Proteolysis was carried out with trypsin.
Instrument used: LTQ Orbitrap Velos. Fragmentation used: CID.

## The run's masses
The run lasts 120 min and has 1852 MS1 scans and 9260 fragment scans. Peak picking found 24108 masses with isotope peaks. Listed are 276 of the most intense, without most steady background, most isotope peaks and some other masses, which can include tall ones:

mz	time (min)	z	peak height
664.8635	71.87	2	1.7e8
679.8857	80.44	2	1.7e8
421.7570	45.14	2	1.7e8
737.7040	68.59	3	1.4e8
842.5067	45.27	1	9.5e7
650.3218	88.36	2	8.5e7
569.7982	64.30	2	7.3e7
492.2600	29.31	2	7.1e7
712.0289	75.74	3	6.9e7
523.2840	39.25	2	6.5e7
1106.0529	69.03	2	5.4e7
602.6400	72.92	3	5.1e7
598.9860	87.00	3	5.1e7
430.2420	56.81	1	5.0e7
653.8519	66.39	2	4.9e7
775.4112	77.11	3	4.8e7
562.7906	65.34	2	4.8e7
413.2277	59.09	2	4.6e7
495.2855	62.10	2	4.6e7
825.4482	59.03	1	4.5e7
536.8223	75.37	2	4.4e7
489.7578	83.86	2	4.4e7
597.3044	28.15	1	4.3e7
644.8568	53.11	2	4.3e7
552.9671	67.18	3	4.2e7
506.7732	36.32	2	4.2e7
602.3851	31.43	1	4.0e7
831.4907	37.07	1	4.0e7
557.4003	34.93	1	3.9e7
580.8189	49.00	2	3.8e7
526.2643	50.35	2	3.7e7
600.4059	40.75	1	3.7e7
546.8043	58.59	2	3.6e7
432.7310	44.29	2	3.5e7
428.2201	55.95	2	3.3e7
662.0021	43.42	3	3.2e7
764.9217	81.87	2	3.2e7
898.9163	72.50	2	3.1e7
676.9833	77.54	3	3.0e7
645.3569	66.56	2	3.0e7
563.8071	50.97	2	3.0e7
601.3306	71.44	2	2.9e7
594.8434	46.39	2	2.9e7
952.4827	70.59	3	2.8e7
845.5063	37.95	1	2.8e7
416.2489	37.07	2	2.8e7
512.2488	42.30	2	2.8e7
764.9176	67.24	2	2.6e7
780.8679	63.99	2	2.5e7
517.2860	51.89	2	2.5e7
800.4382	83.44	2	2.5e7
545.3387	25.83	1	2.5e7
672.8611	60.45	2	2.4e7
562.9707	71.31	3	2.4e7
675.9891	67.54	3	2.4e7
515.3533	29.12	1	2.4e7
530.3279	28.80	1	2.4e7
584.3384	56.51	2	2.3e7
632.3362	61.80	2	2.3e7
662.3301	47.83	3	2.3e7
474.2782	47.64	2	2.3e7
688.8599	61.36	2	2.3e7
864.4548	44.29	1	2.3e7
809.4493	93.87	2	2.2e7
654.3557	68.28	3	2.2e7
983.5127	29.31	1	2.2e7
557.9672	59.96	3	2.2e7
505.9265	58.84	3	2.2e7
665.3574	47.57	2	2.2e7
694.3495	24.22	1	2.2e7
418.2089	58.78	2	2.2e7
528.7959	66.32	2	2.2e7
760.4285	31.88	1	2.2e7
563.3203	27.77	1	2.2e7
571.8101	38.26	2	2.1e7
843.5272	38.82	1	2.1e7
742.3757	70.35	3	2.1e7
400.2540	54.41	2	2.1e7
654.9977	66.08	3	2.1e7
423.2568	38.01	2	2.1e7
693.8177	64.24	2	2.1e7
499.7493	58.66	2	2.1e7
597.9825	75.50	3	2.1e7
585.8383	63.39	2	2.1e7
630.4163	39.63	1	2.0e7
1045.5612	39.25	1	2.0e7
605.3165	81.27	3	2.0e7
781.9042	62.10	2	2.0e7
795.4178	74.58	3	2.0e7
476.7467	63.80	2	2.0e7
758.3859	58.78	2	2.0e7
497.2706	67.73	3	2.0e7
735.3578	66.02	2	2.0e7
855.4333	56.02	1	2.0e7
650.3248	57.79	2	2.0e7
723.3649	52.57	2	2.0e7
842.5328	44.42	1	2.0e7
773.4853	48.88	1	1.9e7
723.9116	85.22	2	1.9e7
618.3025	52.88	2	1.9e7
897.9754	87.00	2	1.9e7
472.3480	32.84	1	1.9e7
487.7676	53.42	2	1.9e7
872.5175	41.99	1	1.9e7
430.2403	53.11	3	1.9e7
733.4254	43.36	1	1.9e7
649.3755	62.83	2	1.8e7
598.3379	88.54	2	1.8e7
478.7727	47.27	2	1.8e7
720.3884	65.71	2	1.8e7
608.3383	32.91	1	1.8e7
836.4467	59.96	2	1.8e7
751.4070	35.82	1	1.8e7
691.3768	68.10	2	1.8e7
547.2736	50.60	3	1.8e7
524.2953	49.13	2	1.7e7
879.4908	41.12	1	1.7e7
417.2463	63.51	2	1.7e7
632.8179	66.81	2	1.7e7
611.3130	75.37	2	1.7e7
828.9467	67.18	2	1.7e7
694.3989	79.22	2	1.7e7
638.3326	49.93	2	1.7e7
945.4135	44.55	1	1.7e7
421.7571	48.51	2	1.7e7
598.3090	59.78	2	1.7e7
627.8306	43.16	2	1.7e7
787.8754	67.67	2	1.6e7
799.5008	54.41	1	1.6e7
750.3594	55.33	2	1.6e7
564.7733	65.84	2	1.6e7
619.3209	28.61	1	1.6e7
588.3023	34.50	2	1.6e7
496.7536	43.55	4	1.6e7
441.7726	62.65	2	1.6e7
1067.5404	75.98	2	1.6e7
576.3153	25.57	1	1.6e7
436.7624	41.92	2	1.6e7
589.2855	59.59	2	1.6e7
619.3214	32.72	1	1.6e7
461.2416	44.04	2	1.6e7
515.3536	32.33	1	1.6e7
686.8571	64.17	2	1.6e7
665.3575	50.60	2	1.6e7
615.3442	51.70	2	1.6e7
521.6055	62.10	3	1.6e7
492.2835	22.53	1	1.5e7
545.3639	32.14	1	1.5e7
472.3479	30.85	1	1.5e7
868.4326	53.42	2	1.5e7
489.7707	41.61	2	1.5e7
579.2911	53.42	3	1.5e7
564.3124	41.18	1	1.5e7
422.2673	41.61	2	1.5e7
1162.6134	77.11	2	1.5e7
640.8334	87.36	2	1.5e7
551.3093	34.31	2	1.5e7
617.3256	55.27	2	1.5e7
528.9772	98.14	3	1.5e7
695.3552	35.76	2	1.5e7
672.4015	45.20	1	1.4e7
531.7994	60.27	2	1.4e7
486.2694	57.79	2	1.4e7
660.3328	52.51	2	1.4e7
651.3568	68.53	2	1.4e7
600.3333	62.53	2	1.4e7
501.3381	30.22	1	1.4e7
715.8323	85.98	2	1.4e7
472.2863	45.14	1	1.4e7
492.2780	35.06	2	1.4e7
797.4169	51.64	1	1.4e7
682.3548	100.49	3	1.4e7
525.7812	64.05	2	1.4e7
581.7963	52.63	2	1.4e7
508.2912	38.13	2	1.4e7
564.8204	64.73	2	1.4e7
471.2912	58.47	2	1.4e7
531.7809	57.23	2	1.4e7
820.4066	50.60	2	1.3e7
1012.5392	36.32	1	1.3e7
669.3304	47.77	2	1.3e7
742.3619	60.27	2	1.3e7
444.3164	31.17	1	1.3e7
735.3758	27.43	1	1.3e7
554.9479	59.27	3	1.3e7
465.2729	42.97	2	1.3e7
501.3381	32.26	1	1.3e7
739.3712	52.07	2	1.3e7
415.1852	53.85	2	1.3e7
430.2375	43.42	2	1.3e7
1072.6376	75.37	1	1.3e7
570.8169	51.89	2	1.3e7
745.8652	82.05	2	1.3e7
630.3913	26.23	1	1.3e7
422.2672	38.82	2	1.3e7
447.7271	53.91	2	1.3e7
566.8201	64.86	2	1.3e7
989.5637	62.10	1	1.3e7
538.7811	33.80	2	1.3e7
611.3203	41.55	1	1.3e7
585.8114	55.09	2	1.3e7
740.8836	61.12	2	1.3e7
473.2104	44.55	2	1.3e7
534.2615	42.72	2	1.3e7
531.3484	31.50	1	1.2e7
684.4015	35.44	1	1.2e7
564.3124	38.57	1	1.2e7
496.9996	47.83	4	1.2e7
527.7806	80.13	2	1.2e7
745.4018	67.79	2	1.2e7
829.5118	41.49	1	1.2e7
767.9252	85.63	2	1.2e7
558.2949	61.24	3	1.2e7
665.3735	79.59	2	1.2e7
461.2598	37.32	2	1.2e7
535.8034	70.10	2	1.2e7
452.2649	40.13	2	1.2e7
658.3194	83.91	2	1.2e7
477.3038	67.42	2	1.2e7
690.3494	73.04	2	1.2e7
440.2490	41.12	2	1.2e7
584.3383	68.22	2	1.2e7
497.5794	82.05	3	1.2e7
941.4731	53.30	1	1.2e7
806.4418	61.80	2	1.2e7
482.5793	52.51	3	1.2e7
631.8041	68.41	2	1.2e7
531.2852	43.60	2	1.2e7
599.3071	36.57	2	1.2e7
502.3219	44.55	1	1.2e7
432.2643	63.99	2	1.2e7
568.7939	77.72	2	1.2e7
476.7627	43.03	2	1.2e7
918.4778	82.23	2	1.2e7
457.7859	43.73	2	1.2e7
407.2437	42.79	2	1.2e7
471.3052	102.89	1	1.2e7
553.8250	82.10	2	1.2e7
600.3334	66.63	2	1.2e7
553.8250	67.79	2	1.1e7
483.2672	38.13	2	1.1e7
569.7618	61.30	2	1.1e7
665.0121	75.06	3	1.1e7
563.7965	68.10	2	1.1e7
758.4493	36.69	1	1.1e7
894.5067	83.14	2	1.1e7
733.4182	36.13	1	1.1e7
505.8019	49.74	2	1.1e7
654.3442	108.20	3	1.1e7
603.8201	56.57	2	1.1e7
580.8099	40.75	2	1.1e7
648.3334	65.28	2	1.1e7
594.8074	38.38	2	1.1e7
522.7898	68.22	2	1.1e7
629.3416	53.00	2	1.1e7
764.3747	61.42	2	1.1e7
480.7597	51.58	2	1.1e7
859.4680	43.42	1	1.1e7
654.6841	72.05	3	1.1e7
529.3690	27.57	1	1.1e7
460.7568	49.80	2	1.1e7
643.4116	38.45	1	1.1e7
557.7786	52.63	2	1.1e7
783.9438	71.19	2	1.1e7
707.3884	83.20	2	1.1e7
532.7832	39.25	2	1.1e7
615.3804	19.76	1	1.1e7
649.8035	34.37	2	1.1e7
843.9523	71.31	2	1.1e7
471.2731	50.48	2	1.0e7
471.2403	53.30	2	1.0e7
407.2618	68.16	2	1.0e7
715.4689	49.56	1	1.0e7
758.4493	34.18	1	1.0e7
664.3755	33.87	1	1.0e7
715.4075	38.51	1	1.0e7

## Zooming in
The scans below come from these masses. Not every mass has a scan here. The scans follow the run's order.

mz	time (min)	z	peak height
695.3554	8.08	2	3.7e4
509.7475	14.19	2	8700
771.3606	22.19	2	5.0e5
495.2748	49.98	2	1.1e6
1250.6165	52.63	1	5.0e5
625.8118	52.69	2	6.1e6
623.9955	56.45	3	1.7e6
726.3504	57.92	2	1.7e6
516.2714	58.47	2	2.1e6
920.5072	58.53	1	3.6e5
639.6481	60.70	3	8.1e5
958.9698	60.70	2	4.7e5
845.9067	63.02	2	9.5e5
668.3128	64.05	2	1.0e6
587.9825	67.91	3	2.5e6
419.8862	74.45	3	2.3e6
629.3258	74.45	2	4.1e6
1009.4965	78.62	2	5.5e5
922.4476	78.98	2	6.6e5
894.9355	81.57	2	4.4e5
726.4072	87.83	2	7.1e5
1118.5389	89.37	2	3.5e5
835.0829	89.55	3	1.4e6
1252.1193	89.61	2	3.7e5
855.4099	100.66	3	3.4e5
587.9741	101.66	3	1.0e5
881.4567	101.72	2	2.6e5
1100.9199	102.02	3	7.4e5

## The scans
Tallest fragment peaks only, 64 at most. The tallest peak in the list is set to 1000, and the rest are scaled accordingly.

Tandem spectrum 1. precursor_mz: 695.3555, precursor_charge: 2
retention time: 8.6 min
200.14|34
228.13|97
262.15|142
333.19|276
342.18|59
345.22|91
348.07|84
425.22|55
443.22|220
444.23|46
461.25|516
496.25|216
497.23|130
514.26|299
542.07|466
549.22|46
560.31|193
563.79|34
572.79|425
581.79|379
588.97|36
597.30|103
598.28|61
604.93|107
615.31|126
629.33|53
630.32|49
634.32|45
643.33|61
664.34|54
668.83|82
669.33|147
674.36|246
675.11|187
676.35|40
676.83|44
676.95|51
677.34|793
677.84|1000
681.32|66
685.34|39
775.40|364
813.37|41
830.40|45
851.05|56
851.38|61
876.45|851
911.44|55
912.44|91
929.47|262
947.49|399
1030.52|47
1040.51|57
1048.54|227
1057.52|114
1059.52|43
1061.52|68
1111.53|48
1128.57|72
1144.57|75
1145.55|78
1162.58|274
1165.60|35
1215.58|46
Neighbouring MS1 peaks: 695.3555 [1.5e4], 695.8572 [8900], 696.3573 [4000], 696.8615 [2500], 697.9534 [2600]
Fragment matches: a2 = 200.14 | b2 = 228.13 | y2 = 262.15 | y3 = 333.19 | b3 = 342.18 | b4-H2O = 425.22 | b4 = 443.22 | y4 = 461.25 | b5-H2O = 496.25 | b5-NH3 = 497.23 | b5 = 514.26 | y5 = 560.31 | y11-H2O^2 = 572.79 | y11^2 = 581.79 | b6-H2O = 597.30 | b6-NH3 = 598.28 | b6 = 615.31 | y12-H2O^2 = 629.33 | y6 = 674.36 | y7 = 775.40 | b8-NH3 = 813.37 | b8 = 830.40 | y8 = 876.45 | b9-NH3 = 912.44 | b9 = 929.47 | y9 = 947.49 | y10-H2O = 1030.52 | b10-NH3 = 1040.51 | y10 = 1048.54 | b10 = 1057.52 | b11-NH3 = 1111.53 | b11 = 1128.57 | y11-H2O = 1144.57 | y11-NH3 = 1145.55 | y11 = 1162.58 | b12 = 1215.58
Plausible peptides:
- NLNTATTNVQASR [99%]

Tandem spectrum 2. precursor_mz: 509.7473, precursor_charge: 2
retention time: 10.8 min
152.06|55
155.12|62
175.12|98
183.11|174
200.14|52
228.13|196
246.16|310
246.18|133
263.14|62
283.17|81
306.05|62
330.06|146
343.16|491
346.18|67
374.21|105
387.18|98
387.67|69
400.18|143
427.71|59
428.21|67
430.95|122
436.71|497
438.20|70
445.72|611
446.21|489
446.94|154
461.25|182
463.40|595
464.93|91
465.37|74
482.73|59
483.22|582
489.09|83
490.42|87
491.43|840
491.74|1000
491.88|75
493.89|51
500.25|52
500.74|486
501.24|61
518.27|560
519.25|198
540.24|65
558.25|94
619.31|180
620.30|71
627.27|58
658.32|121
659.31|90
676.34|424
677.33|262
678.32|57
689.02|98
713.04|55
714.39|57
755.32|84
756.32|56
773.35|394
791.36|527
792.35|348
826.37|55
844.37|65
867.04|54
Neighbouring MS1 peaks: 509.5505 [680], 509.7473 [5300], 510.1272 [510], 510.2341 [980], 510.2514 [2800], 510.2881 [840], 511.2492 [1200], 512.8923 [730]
Fragment matches: y1 = 175.12 | a3 = 200.14 | b3 = 228.13 | y2 = 246.16 | b4 = 343.16 | y3 = 374.21 | y8-H2O^2 = 387.18 | y8-NH3^2 = 387.67 | b5 = 400.18 | y9-H2O^2 = 436.71 | y9^2 = 445.72 | y4 = 461.25 | b6-H2O = 483.22 | y5-H2O = 500.25 | precursor-H2O^2 = 500.74 | y5 = 518.27 | b7-H2O = 540.24 | b7 = 558.25 | y6 = 619.31 | b8-H2O = 627.27 | y7-H2O = 658.32 | y7-NH3 = 659.31 | y7 = 676.34 | b9-H2O = 755.32 | b9-NH3 = 756.32 | b9 = 773.35 | y8 = 791.36 | b10-H2O = 826.37
Plausible peptides:
- GAVDGTGSQAR [99%]

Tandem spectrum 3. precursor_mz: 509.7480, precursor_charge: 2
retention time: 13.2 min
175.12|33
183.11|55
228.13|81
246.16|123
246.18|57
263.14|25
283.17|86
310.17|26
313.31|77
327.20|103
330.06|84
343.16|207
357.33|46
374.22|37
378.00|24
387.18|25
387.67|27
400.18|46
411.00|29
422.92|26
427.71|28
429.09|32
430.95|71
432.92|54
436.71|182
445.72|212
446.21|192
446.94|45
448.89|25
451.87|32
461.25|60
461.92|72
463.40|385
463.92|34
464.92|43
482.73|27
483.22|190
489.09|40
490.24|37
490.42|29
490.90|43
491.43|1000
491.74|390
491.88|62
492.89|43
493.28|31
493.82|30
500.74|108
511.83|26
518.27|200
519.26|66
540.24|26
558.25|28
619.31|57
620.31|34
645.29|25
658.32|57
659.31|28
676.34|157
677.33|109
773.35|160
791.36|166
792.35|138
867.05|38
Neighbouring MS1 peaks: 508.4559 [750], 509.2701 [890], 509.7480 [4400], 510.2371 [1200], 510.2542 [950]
The same precursor as scan 2, but 2 min later. Recurring here: that scan's y2, y3, y4, y5, y6, y7, y8 and y9^2.
Fragment matches: y1 = 175.12 | b3 = 228.13 | y2 = 246.16 | b4 = 343.16 | y3 = 374.22 | y8-H2O^2 = 387.18 | y8-NH3^2 = 387.67 | b5 = 400.18 | y9-H2O^2 = 436.71 | y9^2 = 445.72 | y4 = 461.25 | b6-H2O = 483.22 | precursor-H2O^2 = 500.74 | y5 = 518.27 | b7-H2O = 540.24 | b7 = 558.25 | y6 = 619.31 | b8 = 645.29 | y7-H2O = 658.32 | y7-NH3 = 659.31 | y7 = 676.34 | b9 = 773.35 | y8 = 791.36
Plausible peptides:
- GAVDGTGSQAR [99%]

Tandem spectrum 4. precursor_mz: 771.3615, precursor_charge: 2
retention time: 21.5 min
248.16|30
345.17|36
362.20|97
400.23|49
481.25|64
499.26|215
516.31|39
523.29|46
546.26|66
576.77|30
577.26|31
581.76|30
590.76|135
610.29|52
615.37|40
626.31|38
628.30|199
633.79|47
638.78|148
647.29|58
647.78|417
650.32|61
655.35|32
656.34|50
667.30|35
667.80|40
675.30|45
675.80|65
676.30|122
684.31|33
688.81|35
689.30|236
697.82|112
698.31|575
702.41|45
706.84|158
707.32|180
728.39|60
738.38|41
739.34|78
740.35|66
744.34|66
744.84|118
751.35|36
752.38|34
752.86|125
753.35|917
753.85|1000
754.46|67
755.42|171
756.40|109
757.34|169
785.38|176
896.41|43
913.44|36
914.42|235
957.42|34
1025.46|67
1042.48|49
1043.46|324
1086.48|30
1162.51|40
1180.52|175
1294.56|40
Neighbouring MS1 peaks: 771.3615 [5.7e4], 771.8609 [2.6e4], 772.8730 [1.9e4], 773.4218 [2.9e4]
Fragment matches: y2 = 248.16 | y3-NH3 = 345.17 | y3 = 362.20 | y4-H2O = 481.25 | y4 = 499.26 | b10-H2O^2 = 581.76 | b10^2 = 590.76 | y5-H2O = 610.29 | y5 = 628.30 | b11-H2O^2 = 638.78 | b11^2 = 647.78 | b6 = 656.34 | b12-H2O^2 = 689.30 | b12^2 = 698.31 | y12^2 = 706.84 | y6-H2O = 739.34 | y6 = 757.34 | b7 = 785.38 | b8-H2O = 896.41 | b8 = 914.42 | y8 = 957.42 | b9-H2O = 1025.46 | b9 = 1043.46 | b10-H2O = 1162.51 | b10 = 1180.52 | b11 = 1294.56
Plausible peptides:
- EAVRQ[Deamidated]AEEEHNTK [98%]

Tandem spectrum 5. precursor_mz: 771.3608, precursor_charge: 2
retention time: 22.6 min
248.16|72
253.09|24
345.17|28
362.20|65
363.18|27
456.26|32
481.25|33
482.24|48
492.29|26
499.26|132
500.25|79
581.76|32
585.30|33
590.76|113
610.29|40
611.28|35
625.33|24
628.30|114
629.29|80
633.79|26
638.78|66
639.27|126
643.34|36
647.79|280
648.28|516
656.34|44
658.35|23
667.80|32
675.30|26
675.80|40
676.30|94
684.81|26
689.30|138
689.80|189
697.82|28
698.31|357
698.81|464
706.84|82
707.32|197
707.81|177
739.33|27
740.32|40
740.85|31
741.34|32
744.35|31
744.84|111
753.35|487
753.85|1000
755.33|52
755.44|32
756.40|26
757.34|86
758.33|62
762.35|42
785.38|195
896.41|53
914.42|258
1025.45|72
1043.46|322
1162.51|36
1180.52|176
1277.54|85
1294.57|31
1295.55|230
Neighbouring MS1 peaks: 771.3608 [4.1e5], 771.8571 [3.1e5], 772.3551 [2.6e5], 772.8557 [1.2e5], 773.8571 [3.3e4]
Same precursor as scan 4. The peaks in common include that scan's b11^2, b12^2, y2, y3, y4, y5, y6 and y12^2.
Fragment matches: y2 = 248.16 | y3-NH3 = 345.17 | y3 = 362.20 | b4 = 456.26 | y4-H2O = 481.25 | y4-NH3 = 482.24 | y4 = 499.26 | b10-H2O^2 = 581.76 | b5 = 585.30 | b10^2 = 590.76 | y5-H2O = 610.29 | y5-NH3 = 611.28 | y5 = 628.30 | b11-H2O^2 = 638.78 | b11-NH3^2 = 639.27 | b11^2 = 647.79 | b6 = 656.34 | b12-H2O^2 = 689.30 | b12-NH3^2 = 689.80 | b12^2 = 698.31 | b12^2+i = 698.81 | y12^2 = 706.84 | y6-H2O = 739.33 | y6-NH3 = 740.32 | y6 = 757.34 | precursor-H2O^2 = 762.35 | b7 = 785.38 | b8-H2O = 896.41 | b8 = 914.42 | b9-H2O = 1025.45 | b9 = 1043.46 | b10-H2O = 1162.51 | b10 = 1180.52 | b11-NH3 = 1277.54 | b11 = 1294.57
Plausible peptides:
- EAVRQ[Deamidated]AEEEHNTK [98%]

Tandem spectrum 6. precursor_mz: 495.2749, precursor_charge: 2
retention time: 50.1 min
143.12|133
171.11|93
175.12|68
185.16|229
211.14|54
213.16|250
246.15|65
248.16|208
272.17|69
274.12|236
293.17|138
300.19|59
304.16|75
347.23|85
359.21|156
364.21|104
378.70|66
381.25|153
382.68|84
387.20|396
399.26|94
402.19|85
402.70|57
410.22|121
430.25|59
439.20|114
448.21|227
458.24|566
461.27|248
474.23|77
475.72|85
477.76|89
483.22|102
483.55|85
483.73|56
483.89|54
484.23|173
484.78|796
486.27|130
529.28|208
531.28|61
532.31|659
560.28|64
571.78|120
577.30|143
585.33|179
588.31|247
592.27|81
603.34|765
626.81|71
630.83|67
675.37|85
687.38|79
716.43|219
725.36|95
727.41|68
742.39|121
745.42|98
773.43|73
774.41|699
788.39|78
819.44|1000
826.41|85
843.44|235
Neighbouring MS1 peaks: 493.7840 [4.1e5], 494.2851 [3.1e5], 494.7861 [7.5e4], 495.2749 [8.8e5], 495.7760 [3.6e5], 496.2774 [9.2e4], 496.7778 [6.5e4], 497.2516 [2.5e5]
Fragment matches: no ion series assigned
Plausible peptides: unidentified

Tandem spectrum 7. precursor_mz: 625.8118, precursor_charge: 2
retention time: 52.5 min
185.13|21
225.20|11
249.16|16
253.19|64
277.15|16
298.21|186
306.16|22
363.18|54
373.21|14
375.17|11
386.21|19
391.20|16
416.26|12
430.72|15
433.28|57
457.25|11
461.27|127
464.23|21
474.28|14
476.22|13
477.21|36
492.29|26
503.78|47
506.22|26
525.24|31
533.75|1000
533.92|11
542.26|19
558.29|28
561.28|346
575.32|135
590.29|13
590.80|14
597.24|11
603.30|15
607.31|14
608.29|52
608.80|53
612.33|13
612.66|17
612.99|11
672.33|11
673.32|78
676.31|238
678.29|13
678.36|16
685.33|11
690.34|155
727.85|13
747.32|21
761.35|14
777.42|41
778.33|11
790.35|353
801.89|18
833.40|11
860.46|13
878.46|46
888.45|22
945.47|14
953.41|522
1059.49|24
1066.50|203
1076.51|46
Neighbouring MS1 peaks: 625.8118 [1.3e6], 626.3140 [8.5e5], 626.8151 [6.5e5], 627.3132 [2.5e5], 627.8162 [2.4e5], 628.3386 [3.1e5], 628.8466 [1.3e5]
Fragment matches: b2 = 185.13 | int. IY-CO = 249.16 | int. IY = 277.15 | b3 = 298.21 | y2 = 306.16 | y3 = 363.18 | int. IYN = 391.20 | a4 = 433.28 | b4 = 461.27 | y4 = 464.23 | y8^2 = 477.21 | int. IYND = 506.22 | y9-NH3^2 = 525.24 | y9^2 = 533.75 | b5-NH3 = 558.29 | y5 = 561.28 | b5 = 575.32 | y10^2 = 590.29 | y10^2+i = 590.80 | b6-NH3 = 673.32 | y6 = 676.31 | b6 = 690.34 | y7 = 790.35 | b8 = 888.45 | b9 = 945.47 | y8 = 953.41 | b10-NH3 = 1059.49 | y9 = 1066.50 | b10 = 1076.51
Plausible peptides:
- AIIYNDPTGMR [99%]

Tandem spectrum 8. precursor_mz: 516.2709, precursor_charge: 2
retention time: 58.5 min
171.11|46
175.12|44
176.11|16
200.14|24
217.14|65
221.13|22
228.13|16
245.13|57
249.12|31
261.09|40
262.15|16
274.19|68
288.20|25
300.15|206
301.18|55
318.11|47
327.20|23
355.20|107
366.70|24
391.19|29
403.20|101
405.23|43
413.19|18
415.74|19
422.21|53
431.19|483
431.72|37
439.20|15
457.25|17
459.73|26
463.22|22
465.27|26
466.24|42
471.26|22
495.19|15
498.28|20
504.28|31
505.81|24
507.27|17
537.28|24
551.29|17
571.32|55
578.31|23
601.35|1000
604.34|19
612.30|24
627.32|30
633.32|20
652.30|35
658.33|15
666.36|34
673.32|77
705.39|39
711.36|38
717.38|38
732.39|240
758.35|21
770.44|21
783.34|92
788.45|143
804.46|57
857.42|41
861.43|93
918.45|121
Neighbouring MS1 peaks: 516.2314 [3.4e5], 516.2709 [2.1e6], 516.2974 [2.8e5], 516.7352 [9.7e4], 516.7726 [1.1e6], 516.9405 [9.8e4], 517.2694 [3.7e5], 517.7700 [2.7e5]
Fragment matches: b2 = 171.11 | y1 = 175.12 | int. EM = 261.09 | y2 = 274.19 | b3 = 300.15 | y5^2 = 301.18 | int. GEM = 318.11 | y6^2 = 366.70 | a4 = 403.20 | y3 = 405.23 | b4-H2O = 413.19 | y7-H2O^2 = 422.21 | b4 = 431.19 | y8^2 = 459.73 | y5 = 601.35 | b6 = 627.32 | y6 = 732.39 | b7 = 758.35 | b8 = 857.42 | y7 = 861.43 | y8 = 918.45
Plausible peptides:
- IGEMPVMVR [99%]

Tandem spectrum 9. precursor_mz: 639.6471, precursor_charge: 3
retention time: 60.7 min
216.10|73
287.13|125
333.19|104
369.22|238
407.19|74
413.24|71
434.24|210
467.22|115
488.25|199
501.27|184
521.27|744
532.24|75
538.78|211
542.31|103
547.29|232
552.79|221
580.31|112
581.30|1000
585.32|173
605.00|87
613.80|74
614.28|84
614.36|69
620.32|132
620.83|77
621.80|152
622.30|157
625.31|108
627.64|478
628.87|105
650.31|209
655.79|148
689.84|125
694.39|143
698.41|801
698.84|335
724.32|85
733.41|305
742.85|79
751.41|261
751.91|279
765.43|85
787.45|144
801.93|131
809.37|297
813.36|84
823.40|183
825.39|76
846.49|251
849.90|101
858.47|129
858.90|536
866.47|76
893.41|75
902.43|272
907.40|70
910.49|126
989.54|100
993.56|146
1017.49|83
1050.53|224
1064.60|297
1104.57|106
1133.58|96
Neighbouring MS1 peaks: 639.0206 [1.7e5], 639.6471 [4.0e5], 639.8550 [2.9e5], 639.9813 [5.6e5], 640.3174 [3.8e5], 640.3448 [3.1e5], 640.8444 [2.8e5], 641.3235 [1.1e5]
Fragment matches: y3 = 333.19 | y7^2 = 407.19 | y4 = 434.24 | y5 = 521.27 | b11^2 = 552.79 | b12-H2O^2 = 625.31 | y6 = 650.31 | y12^2 = 655.79 | b13-H2O^2 = 689.84 | b13^2 = 698.84 | y13^2 = 724.32 | y15^2 = 809.37 | y7 = 813.36 | y16-H2O^2 = 849.90 | y16^2 = 858.90 | y17-H2O^2 = 893.41 | y17^2 = 902.43 | b10 = 989.54 | b11 = 1104.57
Plausible peptides:
- ISVGIHPDGLDYESTTGR [99%]

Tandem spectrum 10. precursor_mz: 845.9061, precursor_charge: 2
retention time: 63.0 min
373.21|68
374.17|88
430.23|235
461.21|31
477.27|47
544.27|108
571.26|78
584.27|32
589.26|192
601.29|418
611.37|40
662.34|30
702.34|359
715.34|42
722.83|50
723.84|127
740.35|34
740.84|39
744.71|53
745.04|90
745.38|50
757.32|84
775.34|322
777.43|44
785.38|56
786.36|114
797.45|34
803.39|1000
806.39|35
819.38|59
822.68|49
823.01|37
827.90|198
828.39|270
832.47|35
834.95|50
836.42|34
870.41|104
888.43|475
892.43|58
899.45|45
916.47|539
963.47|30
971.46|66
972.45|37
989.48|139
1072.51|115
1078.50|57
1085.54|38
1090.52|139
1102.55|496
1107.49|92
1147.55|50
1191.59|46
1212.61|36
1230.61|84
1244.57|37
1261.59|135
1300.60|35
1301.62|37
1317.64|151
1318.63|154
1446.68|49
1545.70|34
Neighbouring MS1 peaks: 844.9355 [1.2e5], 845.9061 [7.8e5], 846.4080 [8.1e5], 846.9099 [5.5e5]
Fragment matches: y3 = 373.21 | b3 = 374.17 | y4 = 430.23 | b4 = 461.21 | y5 = 544.27 | b5-H2O = 571.26 | y6-NH3 = 584.27 | b5 = 589.26 | y6 = 601.29 | y7 = 702.34 | y13-NH3^2 = 715.34 | y13^2 = 723.84 | b6 = 775.34 | y8-H2O = 785.38 | y8-NH3 = 786.36 | y8 = 803.39 | b7-H2O = 870.41 | b7 = 888.43 | y9-NH3 = 899.45 | y9 = 916.47 | b8-H2O = 971.46 | b8-NH3 = 972.45 | b8 = 989.48 | b9-H2O = 1072.51 | b9 = 1090.52 | y10 = 1102.55 | b10 = 1147.55 | y11 = 1230.61 | b11-NH3 = 1244.57 | b11 = 1261.59 | b12-H2O = 1300.60 | y12 = 1317.64 | y13 = 1446.68
Plausible peptides:
- MLESQWITTGNGPEK [99%]

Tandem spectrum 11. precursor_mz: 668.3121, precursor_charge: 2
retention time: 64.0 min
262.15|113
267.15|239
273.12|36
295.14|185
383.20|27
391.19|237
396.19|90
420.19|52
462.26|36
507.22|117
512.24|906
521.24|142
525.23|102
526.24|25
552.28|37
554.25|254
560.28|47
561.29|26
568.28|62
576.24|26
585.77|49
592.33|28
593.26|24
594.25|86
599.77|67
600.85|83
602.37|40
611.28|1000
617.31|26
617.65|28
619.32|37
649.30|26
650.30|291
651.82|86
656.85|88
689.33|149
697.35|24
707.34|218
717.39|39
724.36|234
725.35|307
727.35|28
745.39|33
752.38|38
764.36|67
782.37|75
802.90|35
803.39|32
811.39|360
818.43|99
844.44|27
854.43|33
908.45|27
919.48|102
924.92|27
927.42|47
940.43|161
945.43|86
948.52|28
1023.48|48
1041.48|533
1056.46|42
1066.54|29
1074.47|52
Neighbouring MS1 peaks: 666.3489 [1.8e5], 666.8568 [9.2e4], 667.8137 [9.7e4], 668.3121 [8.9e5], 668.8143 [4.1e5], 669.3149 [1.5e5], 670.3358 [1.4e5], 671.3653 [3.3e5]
Fragment matches: y2 = 262.15 | a2 = 267.15 | b2 = 295.14 | y3 = 391.19 | b3 = 396.19 | b4-H2O = 507.22 | y9-H2O^2 = 512.24 | y9^2 = 521.24 | b4 = 525.23 | y4 = 554.25 | y10-H2O^2 = 585.77 | y5-H2O = 593.26 | b5-H2O = 594.25 | y5 = 611.28 | a6 = 697.35 | b6-H2O = 707.34 | y6 = 724.36 | b6 = 725.35 | b7-H2O = 764.36 | b7 = 782.37 | y7 = 811.39 | b8-H2O = 927.42 | y8 = 940.43 | b8 = 945.43 | y9-H2O = 1023.48 | y9 = 1041.48 | b9-H2O = 1056.46 | b9 = 1074.47
Plausible peptides:
- FFTESLGYESR [99%]

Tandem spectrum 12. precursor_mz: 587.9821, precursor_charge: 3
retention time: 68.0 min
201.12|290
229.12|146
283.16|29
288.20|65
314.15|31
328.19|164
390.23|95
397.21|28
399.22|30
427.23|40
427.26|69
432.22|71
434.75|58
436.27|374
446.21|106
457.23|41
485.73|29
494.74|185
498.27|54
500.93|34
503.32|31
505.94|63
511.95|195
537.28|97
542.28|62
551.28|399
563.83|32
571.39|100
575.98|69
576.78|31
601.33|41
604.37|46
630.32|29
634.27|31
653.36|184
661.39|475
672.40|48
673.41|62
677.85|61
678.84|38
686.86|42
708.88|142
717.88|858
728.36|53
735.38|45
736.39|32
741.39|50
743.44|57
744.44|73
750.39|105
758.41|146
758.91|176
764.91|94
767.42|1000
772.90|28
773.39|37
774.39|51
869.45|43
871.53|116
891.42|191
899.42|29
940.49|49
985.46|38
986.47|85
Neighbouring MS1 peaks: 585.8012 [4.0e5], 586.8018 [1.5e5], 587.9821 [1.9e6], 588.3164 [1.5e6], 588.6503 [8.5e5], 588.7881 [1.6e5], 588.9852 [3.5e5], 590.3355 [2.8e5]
Fragment matches: a2 = 201.12 | b2 = 229.12 | b3 = 328.19 | y4 = 390.23 | y9-H2O^2 = 427.26 | y9^2 = 436.27 | b7^2 = 446.21 | b4 = 457.23 | b8-H2O^2 = 485.73 | b8^2 = 494.74 | y5 = 503.32 | y14^3 = 511.95 | b9-H2O^2 = 542.28 | b9^2 = 551.28 | y6 = 604.37 | b11^2 = 630.32 | y12^2 = 653.36 | y7 = 661.39 | b12-H2O^2 = 677.85 | b12^2 = 686.86 | y13-H2O^2 = 708.88 | y13^2 = 717.88 | b6 = 728.36 | b13^2 = 736.39 | y14-H2O^2 = 758.41 | y14-NH3^2 = 758.91 | y14^2 = 767.42 | y9 = 871.53 | b7 = 891.42
Plausible peptides:
- DLVEDRYPIGTIVSGK [99%]

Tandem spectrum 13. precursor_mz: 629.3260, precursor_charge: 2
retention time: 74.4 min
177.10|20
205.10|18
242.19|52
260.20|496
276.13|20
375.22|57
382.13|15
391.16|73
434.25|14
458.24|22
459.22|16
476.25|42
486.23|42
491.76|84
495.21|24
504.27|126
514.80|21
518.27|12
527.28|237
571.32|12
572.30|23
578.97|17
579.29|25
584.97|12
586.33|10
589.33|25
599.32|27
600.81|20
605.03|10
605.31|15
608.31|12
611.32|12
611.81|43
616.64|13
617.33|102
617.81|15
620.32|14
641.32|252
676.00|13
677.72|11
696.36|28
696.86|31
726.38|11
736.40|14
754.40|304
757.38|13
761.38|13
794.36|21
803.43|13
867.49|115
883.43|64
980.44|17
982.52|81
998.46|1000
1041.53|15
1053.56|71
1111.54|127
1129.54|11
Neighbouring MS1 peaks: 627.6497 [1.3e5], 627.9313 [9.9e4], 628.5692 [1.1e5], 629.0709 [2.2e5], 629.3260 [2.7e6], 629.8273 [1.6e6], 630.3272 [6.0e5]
Fragment matches: a2 = 177.10 | b2 = 205.10 | y2-H2O = 242.19 | y2 = 260.20 | b3 = 276.13 | y3 = 375.22 | int. HED = 382.13 | b4 = 391.16 | y7^2 = 434.25 | b5-H2O = 486.23 | y8^2 = 491.76 | y4 = 504.27 | y9-H2O^2 = 518.27 | y9^2 = 527.28 | a6 = 589.33 | b6-H2O = 599.32 | y10^2 = 600.81 | b6 = 617.33 | precursor-H2O^2 = 620.32 | y5 = 641.32 | y6-H2O = 736.40 | y7 = 867.49 | b8 = 883.43 | b9-H2O = 980.44 | y8 = 982.52 | b9 = 998.46 | y9 = 1053.56 | b10 = 1111.54
Plausible peptides:
- GFADLLHEDLK [99%]

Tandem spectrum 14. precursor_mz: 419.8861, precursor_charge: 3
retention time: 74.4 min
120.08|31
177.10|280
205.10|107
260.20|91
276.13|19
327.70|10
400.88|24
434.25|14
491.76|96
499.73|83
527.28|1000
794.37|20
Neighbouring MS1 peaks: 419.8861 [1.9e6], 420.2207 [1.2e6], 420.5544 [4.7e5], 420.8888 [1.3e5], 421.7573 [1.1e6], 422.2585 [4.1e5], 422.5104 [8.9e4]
Same neutral mass as scan 13, in a different charge state and at about the same time. Recurring here: that scan's b2, b3, y2, y7^2, y8^2 and y9^2.
Fragment matches: F immonium = 120.08 | a2 = 177.10 | b2 = 205.10 | y2 = 260.20 | b3 = 276.13 | y10^3 = 400.88 | y7^2 = 434.25 | y8^2 = 491.76 | b9^2 = 499.73 | y9^2 = 527.28
Plausible peptides:
- GFADLLHEDLK [90%]

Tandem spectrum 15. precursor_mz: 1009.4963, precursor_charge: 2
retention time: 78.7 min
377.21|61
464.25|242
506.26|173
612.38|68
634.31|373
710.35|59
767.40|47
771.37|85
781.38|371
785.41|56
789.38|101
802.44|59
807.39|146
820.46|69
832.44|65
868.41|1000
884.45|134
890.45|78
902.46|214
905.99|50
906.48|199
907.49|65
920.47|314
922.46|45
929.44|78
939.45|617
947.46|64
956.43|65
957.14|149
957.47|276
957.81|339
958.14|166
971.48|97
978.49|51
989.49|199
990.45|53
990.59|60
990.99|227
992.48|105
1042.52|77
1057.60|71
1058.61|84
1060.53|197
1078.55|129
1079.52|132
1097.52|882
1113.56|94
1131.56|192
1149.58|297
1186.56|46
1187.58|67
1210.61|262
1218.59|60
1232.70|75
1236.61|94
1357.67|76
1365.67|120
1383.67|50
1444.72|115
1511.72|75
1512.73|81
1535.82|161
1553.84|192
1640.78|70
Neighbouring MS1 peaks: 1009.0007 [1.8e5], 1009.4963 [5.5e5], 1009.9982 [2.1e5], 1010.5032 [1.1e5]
Fragment matches: y3 = 377.21 | y4 = 506.26 | y5 = 634.31 | y6 = 781.38 | b8-H2O = 789.38 | b8 = 807.39 | y7 = 868.41 | b9-H2O = 902.46 | b9 = 920.47 | y17-NH3^2 = 929.44 | y8 = 939.45 | b10-H2O = 989.49 | y9-H2O = 992.48 | b11-H2O = 1060.53 | b11 = 1078.55 | y10-H2O = 1079.52 | y10 = 1097.52 | b12-H2O = 1131.56 | b12 = 1149.58 | y11 = 1210.61 | b13-H2O = 1218.59 | b13 = 1236.61 | y12 = 1357.67 | b14-H2O = 1365.67 | b14 = 1383.67 | y13 = 1444.72 | b15 = 1511.72 | b15+i = 1512.73 | b16 = 1640.78
Plausible peptides:
- AALSTESFISAASFQETTR picked at isotope +1 [99%]

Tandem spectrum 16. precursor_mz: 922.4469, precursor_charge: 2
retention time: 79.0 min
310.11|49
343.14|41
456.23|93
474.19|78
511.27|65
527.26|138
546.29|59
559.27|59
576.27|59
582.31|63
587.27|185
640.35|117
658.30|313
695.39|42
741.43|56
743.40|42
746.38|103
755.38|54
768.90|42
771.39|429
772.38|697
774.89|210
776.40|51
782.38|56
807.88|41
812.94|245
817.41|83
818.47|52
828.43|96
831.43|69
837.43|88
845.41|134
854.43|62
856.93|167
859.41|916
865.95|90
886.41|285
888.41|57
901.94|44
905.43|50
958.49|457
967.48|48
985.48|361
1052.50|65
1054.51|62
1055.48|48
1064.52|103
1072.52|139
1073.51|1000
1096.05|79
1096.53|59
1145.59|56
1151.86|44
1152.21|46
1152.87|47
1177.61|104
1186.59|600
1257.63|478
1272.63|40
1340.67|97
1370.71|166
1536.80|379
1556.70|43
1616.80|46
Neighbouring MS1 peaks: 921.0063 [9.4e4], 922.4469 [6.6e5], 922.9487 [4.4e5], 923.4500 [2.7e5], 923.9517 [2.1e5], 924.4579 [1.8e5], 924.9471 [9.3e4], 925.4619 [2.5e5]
Fragment matches: b4 = 343.14 | int. PGGML = 456.23 | b5 = 474.19 | int. PGGMLA = 527.26 | y4 = 546.29 | a6 = 559.27 | b6 = 587.27 | b7 = 658.30 | a8 = 743.40 | b8 = 771.39 | y6 = 772.38 | y16^2 = 856.93 | y7 = 859.41 | b9 = 886.41 | y8 = 958.49 | b10-H2O = 967.48 | b10 = 985.48 | b11-H2O = 1054.51 | b11 = 1072.52 | y9 = 1073.51 | y10 = 1186.59 | y11 = 1257.63 | y12 = 1370.71 | b15 = 1556.70
Plausible peptides:
- MPGGMLAIDVSPEQ[Deamidated]EIR [95%]

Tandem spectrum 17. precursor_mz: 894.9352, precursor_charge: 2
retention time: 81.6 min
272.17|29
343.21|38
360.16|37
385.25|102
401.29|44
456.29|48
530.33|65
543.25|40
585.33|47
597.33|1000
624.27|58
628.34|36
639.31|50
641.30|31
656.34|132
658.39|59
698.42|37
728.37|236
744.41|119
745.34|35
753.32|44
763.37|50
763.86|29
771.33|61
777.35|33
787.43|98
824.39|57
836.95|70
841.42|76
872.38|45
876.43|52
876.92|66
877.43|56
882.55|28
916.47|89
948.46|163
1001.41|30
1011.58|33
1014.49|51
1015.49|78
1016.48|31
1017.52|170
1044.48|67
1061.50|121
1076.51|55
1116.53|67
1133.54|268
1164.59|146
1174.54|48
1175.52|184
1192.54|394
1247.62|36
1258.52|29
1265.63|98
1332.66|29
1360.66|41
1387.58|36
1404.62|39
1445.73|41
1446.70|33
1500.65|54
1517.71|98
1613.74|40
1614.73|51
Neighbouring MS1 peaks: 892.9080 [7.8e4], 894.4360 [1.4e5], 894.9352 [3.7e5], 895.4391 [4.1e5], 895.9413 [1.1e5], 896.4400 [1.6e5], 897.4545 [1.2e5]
Fragment matches: y2 = 272.17 | y3 = 385.25 | b4 = 543.25 | y5 = 597.33 | b5-NH3 = 639.31 | b5 = 656.34 | y6 = 728.37 | b7-NH3 = 824.39 | b7 = 841.42 | y8 = 948.46 | b9-NH3 = 1044.48 | b9 = 1061.50 | y9 = 1076.51 | y10 = 1133.54 | b10-H2O = 1174.54 | b10-NH3 = 1175.52 | b10 = 1192.54 | y12 = 1360.66 | b12 = 1404.62 | b13 = 1517.71
Plausible peptides:
- IWENIGQGYMPDLPR [99%]

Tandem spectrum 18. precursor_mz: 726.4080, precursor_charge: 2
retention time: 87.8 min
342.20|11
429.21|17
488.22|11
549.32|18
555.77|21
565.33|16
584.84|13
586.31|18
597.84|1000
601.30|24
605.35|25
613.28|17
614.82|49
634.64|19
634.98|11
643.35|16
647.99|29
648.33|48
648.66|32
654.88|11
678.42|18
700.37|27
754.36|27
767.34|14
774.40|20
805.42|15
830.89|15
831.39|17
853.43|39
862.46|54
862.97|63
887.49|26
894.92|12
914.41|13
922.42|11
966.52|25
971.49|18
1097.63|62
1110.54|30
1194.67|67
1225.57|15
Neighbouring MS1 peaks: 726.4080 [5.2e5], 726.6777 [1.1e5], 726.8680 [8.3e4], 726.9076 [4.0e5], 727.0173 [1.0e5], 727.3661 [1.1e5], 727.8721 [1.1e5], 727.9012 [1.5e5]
Fragment matches: y9^2 = 549.32 | b6 = 565.33 | y10^2 = 597.84 | b7 = 678.42 | y6 = 774.40 | y7 = 887.49 | y9 = 1097.63 | y10 = 1194.67
Plausible peptides:
- SGIPPIILQ[Deamidated]EIDR [40%]
- another sequence or form [60%]

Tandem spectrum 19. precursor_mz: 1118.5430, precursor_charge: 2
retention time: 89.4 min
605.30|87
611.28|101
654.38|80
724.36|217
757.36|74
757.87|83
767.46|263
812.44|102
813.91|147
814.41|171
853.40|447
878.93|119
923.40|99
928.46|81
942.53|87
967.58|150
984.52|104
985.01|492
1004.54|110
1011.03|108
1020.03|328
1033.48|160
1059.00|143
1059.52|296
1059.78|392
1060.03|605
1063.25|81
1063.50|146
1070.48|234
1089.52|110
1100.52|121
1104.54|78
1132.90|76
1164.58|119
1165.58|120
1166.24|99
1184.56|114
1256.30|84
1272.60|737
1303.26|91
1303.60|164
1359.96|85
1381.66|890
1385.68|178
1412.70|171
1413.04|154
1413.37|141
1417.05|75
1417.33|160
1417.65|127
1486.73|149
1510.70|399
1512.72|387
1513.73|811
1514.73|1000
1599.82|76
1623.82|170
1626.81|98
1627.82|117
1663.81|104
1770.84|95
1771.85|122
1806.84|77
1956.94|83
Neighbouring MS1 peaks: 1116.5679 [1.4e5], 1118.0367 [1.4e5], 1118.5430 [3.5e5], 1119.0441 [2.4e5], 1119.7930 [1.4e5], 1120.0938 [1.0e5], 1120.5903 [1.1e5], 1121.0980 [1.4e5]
Fragment matches: y9 = 1033.48 | b11 = 1089.52 | y13-H2O = 1417.65
Plausible peptides:
- SINVIGSESMAICNWEAPSVK picked at isotope +1 [55%]
- HRMWPFISVHRPSQGDTSP picked at isotope +1 [15%]
- another sequence or form [30%]

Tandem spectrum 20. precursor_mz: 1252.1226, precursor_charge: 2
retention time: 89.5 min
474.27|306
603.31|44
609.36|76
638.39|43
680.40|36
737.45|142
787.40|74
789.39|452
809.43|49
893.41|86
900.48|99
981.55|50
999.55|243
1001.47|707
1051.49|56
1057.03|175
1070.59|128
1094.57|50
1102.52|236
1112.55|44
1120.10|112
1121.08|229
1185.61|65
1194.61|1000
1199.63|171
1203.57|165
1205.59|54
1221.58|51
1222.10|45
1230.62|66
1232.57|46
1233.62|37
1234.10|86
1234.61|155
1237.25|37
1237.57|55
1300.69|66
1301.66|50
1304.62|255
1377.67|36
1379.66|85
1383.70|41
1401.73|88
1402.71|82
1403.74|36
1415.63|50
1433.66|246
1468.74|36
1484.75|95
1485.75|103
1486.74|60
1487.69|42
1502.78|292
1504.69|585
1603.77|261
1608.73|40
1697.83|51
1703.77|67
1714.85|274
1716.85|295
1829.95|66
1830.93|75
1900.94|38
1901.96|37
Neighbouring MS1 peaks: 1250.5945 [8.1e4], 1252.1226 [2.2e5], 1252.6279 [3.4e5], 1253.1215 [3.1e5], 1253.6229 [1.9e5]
Fragment matches: y4 = 474.27 | y5 = 603.31 | int. PGEILV = 609.36 | b7 = 787.40 | y6 = 789.39 | b8 = 900.48 | b9-H2O = 981.55 | b9 = 999.55 | y8 = 1001.47 | y19^2 = 1057.03 | b10 = 1070.59 | y9 = 1102.52 | y20-NH3^2 = 1112.55 | y20^2 = 1121.08 | y21-H2O^2 = 1185.61 | y21^2 = 1194.61 | b11 = 1199.63 | y10 = 1203.57 | b12 = 1300.69 | y11 = 1304.62 | b13-H2O = 1383.70 | b13 = 1401.73 | y12 = 1433.66 | b14-H2O = 1484.75 | b14-NH3 = 1485.75 | y13-NH3 = 1487.69 | b14 = 1502.78 | y13 = 1504.69 | y14 = 1603.77 | b16-NH3 = 1697.83 | b16 = 1714.85 | y15 = 1716.85 | y16 = 1829.95 | b17 = 1900.94
Plausible peptides:
- DFKPGEILVAETTTPDWEPVMK [99%]

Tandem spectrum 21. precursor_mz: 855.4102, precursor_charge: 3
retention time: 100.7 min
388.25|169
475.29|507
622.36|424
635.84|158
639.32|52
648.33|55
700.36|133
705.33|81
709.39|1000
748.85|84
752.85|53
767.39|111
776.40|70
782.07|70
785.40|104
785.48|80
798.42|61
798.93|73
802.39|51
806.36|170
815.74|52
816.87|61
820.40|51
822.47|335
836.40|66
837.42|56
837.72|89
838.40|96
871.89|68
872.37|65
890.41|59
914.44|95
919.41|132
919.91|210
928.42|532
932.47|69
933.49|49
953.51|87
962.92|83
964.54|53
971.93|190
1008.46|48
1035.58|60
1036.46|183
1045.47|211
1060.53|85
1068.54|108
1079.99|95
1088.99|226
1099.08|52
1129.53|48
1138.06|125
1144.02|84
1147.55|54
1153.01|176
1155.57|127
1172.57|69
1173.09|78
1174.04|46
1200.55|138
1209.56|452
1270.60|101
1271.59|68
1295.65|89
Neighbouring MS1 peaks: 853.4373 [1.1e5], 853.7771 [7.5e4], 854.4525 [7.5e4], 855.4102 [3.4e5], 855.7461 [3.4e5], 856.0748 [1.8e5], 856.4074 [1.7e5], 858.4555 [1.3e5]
Fragment matches: y3 = 388.25 | y4 = 475.29 | y5 = 622.36 | b12^2 = 705.33 | y6 = 709.39 | b13^2 = 748.85 | y13^2 = 752.85 | b7-H2O = 767.39 | b7 = 785.40 | b14^2 = 806.36 | y7 = 822.47 | b15^2 = 871.89 | y15^2 = 890.41 | b16-H2O^2 = 919.41 | b16-NH3^2 = 919.91 | b16^2 = 928.42 | b8 = 932.47 | y8 = 953.51 | b17-H2O^2 = 962.92 | b17^2 = 971.93 | b18-H2O^2 = 1036.46 | b18^2 = 1045.47 | b9 = 1060.53 | y9 = 1068.54 | b19-H2O^2 = 1079.99 | b19^2 = 1088.99 | b10-H2O = 1129.53 | b20-H2O^2 = 1144.02 | b10 = 1147.55 | b20^2 = 1153.01 | y10 = 1155.57 | b21-H2O^2 = 1200.55 | b21^2 = 1209.56 | y11 = 1270.60
Plausible peptides:
- ELEKGDIFQSFDSDMLSFSQIK [99%]

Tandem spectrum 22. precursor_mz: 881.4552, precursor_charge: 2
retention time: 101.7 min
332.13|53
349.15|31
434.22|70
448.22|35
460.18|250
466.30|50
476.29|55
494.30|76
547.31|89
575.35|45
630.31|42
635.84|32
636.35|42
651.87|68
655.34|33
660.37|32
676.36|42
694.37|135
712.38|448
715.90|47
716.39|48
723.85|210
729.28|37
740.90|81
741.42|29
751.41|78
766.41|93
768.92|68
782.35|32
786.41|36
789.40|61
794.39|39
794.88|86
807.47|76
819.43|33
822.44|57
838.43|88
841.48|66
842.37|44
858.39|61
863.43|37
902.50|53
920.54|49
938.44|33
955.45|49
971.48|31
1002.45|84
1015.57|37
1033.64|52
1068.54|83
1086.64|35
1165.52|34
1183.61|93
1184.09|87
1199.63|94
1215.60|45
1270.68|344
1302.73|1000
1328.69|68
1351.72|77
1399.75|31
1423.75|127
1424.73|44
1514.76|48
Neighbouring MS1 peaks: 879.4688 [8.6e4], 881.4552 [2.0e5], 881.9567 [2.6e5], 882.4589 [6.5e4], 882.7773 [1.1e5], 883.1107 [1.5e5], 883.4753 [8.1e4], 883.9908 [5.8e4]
Fragment matches: b3 = 332.13 | y4 = 434.22 | b4 = 460.18 | y5 = 547.31 | y12^2 = 651.87 | y6-H2O = 676.36 | y6 = 694.37 | y13^2 = 715.90 | b7 = 729.28 | y14^2 = 751.41 | y7 = 807.47 | b8 = 842.37 | y8 = 920.54 | b9-NH3 = 938.44 | b9 = 955.45 | y9 = 1033.64 | b10 = 1068.54 | b11 = 1215.60 | y12 = 1302.73 | b12 = 1328.69 | b13 = 1399.75 | b14 = 1514.76
Plausible peptides:
- MEAQPGDLLLFIADTK [99%]

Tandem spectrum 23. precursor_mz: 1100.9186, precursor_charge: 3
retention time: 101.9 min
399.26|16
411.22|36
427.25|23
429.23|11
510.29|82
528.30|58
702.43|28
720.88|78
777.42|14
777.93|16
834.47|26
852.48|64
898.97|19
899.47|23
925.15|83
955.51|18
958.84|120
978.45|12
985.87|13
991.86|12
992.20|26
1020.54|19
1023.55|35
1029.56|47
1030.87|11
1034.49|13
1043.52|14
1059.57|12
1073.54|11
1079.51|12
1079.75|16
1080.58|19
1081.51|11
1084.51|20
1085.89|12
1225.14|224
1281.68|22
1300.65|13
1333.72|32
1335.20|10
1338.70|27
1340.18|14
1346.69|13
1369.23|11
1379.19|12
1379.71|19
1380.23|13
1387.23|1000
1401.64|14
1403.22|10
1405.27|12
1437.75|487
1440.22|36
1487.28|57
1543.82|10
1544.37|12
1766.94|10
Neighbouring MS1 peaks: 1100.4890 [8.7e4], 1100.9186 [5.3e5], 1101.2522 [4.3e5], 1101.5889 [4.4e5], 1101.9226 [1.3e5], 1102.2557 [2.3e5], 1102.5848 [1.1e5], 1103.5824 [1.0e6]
Fragment matches: a4 = 399.26 | int. LPEA = 411.22 | b4 = 427.25 | int. DLVT = 429.23 | b5-H2O = 510.29 | b5 = 528.30 | y6 = 702.43 | y13^2 = 720.88 | y14^2 = 777.42 | b8-H2O = 834.47 | b8 = 852.48 | y17^2 = 898.97 | y17^2+i = 899.47 | y18^2 = 955.51 | y28^3 = 991.86 | y28^3+i = 992.20 | y23^2 = 1225.14 | y24^2 = 1281.68 | y25^2 = 1338.70 | y26^2 = 1387.23 | y27^2 = 1437.75 | y28^2 = 1487.28 | y29^2 = 1543.82
Plausible peptides:
- VDLVTPNLPEALELGGEIPGSRPEDLVLMAR [90%]

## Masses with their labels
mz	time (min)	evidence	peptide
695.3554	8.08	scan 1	NLNTATTNVQASR
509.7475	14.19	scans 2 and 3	GAVDGTGSQAR
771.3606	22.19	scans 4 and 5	EAVRQ[Deamidated]AEEEHNTK
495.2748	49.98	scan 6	unknown
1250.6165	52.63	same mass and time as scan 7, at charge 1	AIIYNDPTGMR
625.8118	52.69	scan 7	AIIYNDPTGMR
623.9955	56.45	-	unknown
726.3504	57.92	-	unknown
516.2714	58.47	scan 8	IGEMPVMVR
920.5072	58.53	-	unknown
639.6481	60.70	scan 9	ISVGIHPDGLDYESTTGR
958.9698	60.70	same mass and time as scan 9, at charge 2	ISVGIHPDGLDYESTTGR
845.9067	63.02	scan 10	MLESQWITTGNGPEK
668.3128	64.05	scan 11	FFTESLGYESR
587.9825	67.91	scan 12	DLVEDRYPIGTIVSGK
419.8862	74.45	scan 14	GFADLLHEDLK
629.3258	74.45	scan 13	GFADLLHEDLK
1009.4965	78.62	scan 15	AALSTESFISAASFQETTR picked at isotope +1
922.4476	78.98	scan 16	MPGGMLAIDVSPEQ[Deamidated]EIR
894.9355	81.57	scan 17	IWENIGQGYMPDLPR
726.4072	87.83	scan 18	SGIPPIILQ[Deamidated]EIDR (only a guess)
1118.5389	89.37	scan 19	SINVIGSESMAICNWEAPSVK picked at isotope +1 (uncertain)
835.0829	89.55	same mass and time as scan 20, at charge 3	DFKPGEILVAETTTPDWEPVMK
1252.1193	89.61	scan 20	DFKPGEILVAETTTPDWEPVMK
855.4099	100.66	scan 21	ELEKGDIFQSFDSDMLSFSQIK
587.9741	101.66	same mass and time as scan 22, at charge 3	MEAQPGDLLLFIADTK
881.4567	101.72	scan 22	MEAQPGDLLLFIADTK
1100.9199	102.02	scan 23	VDLVTPNLPEALELGGEIPGSRPEDLVLMAR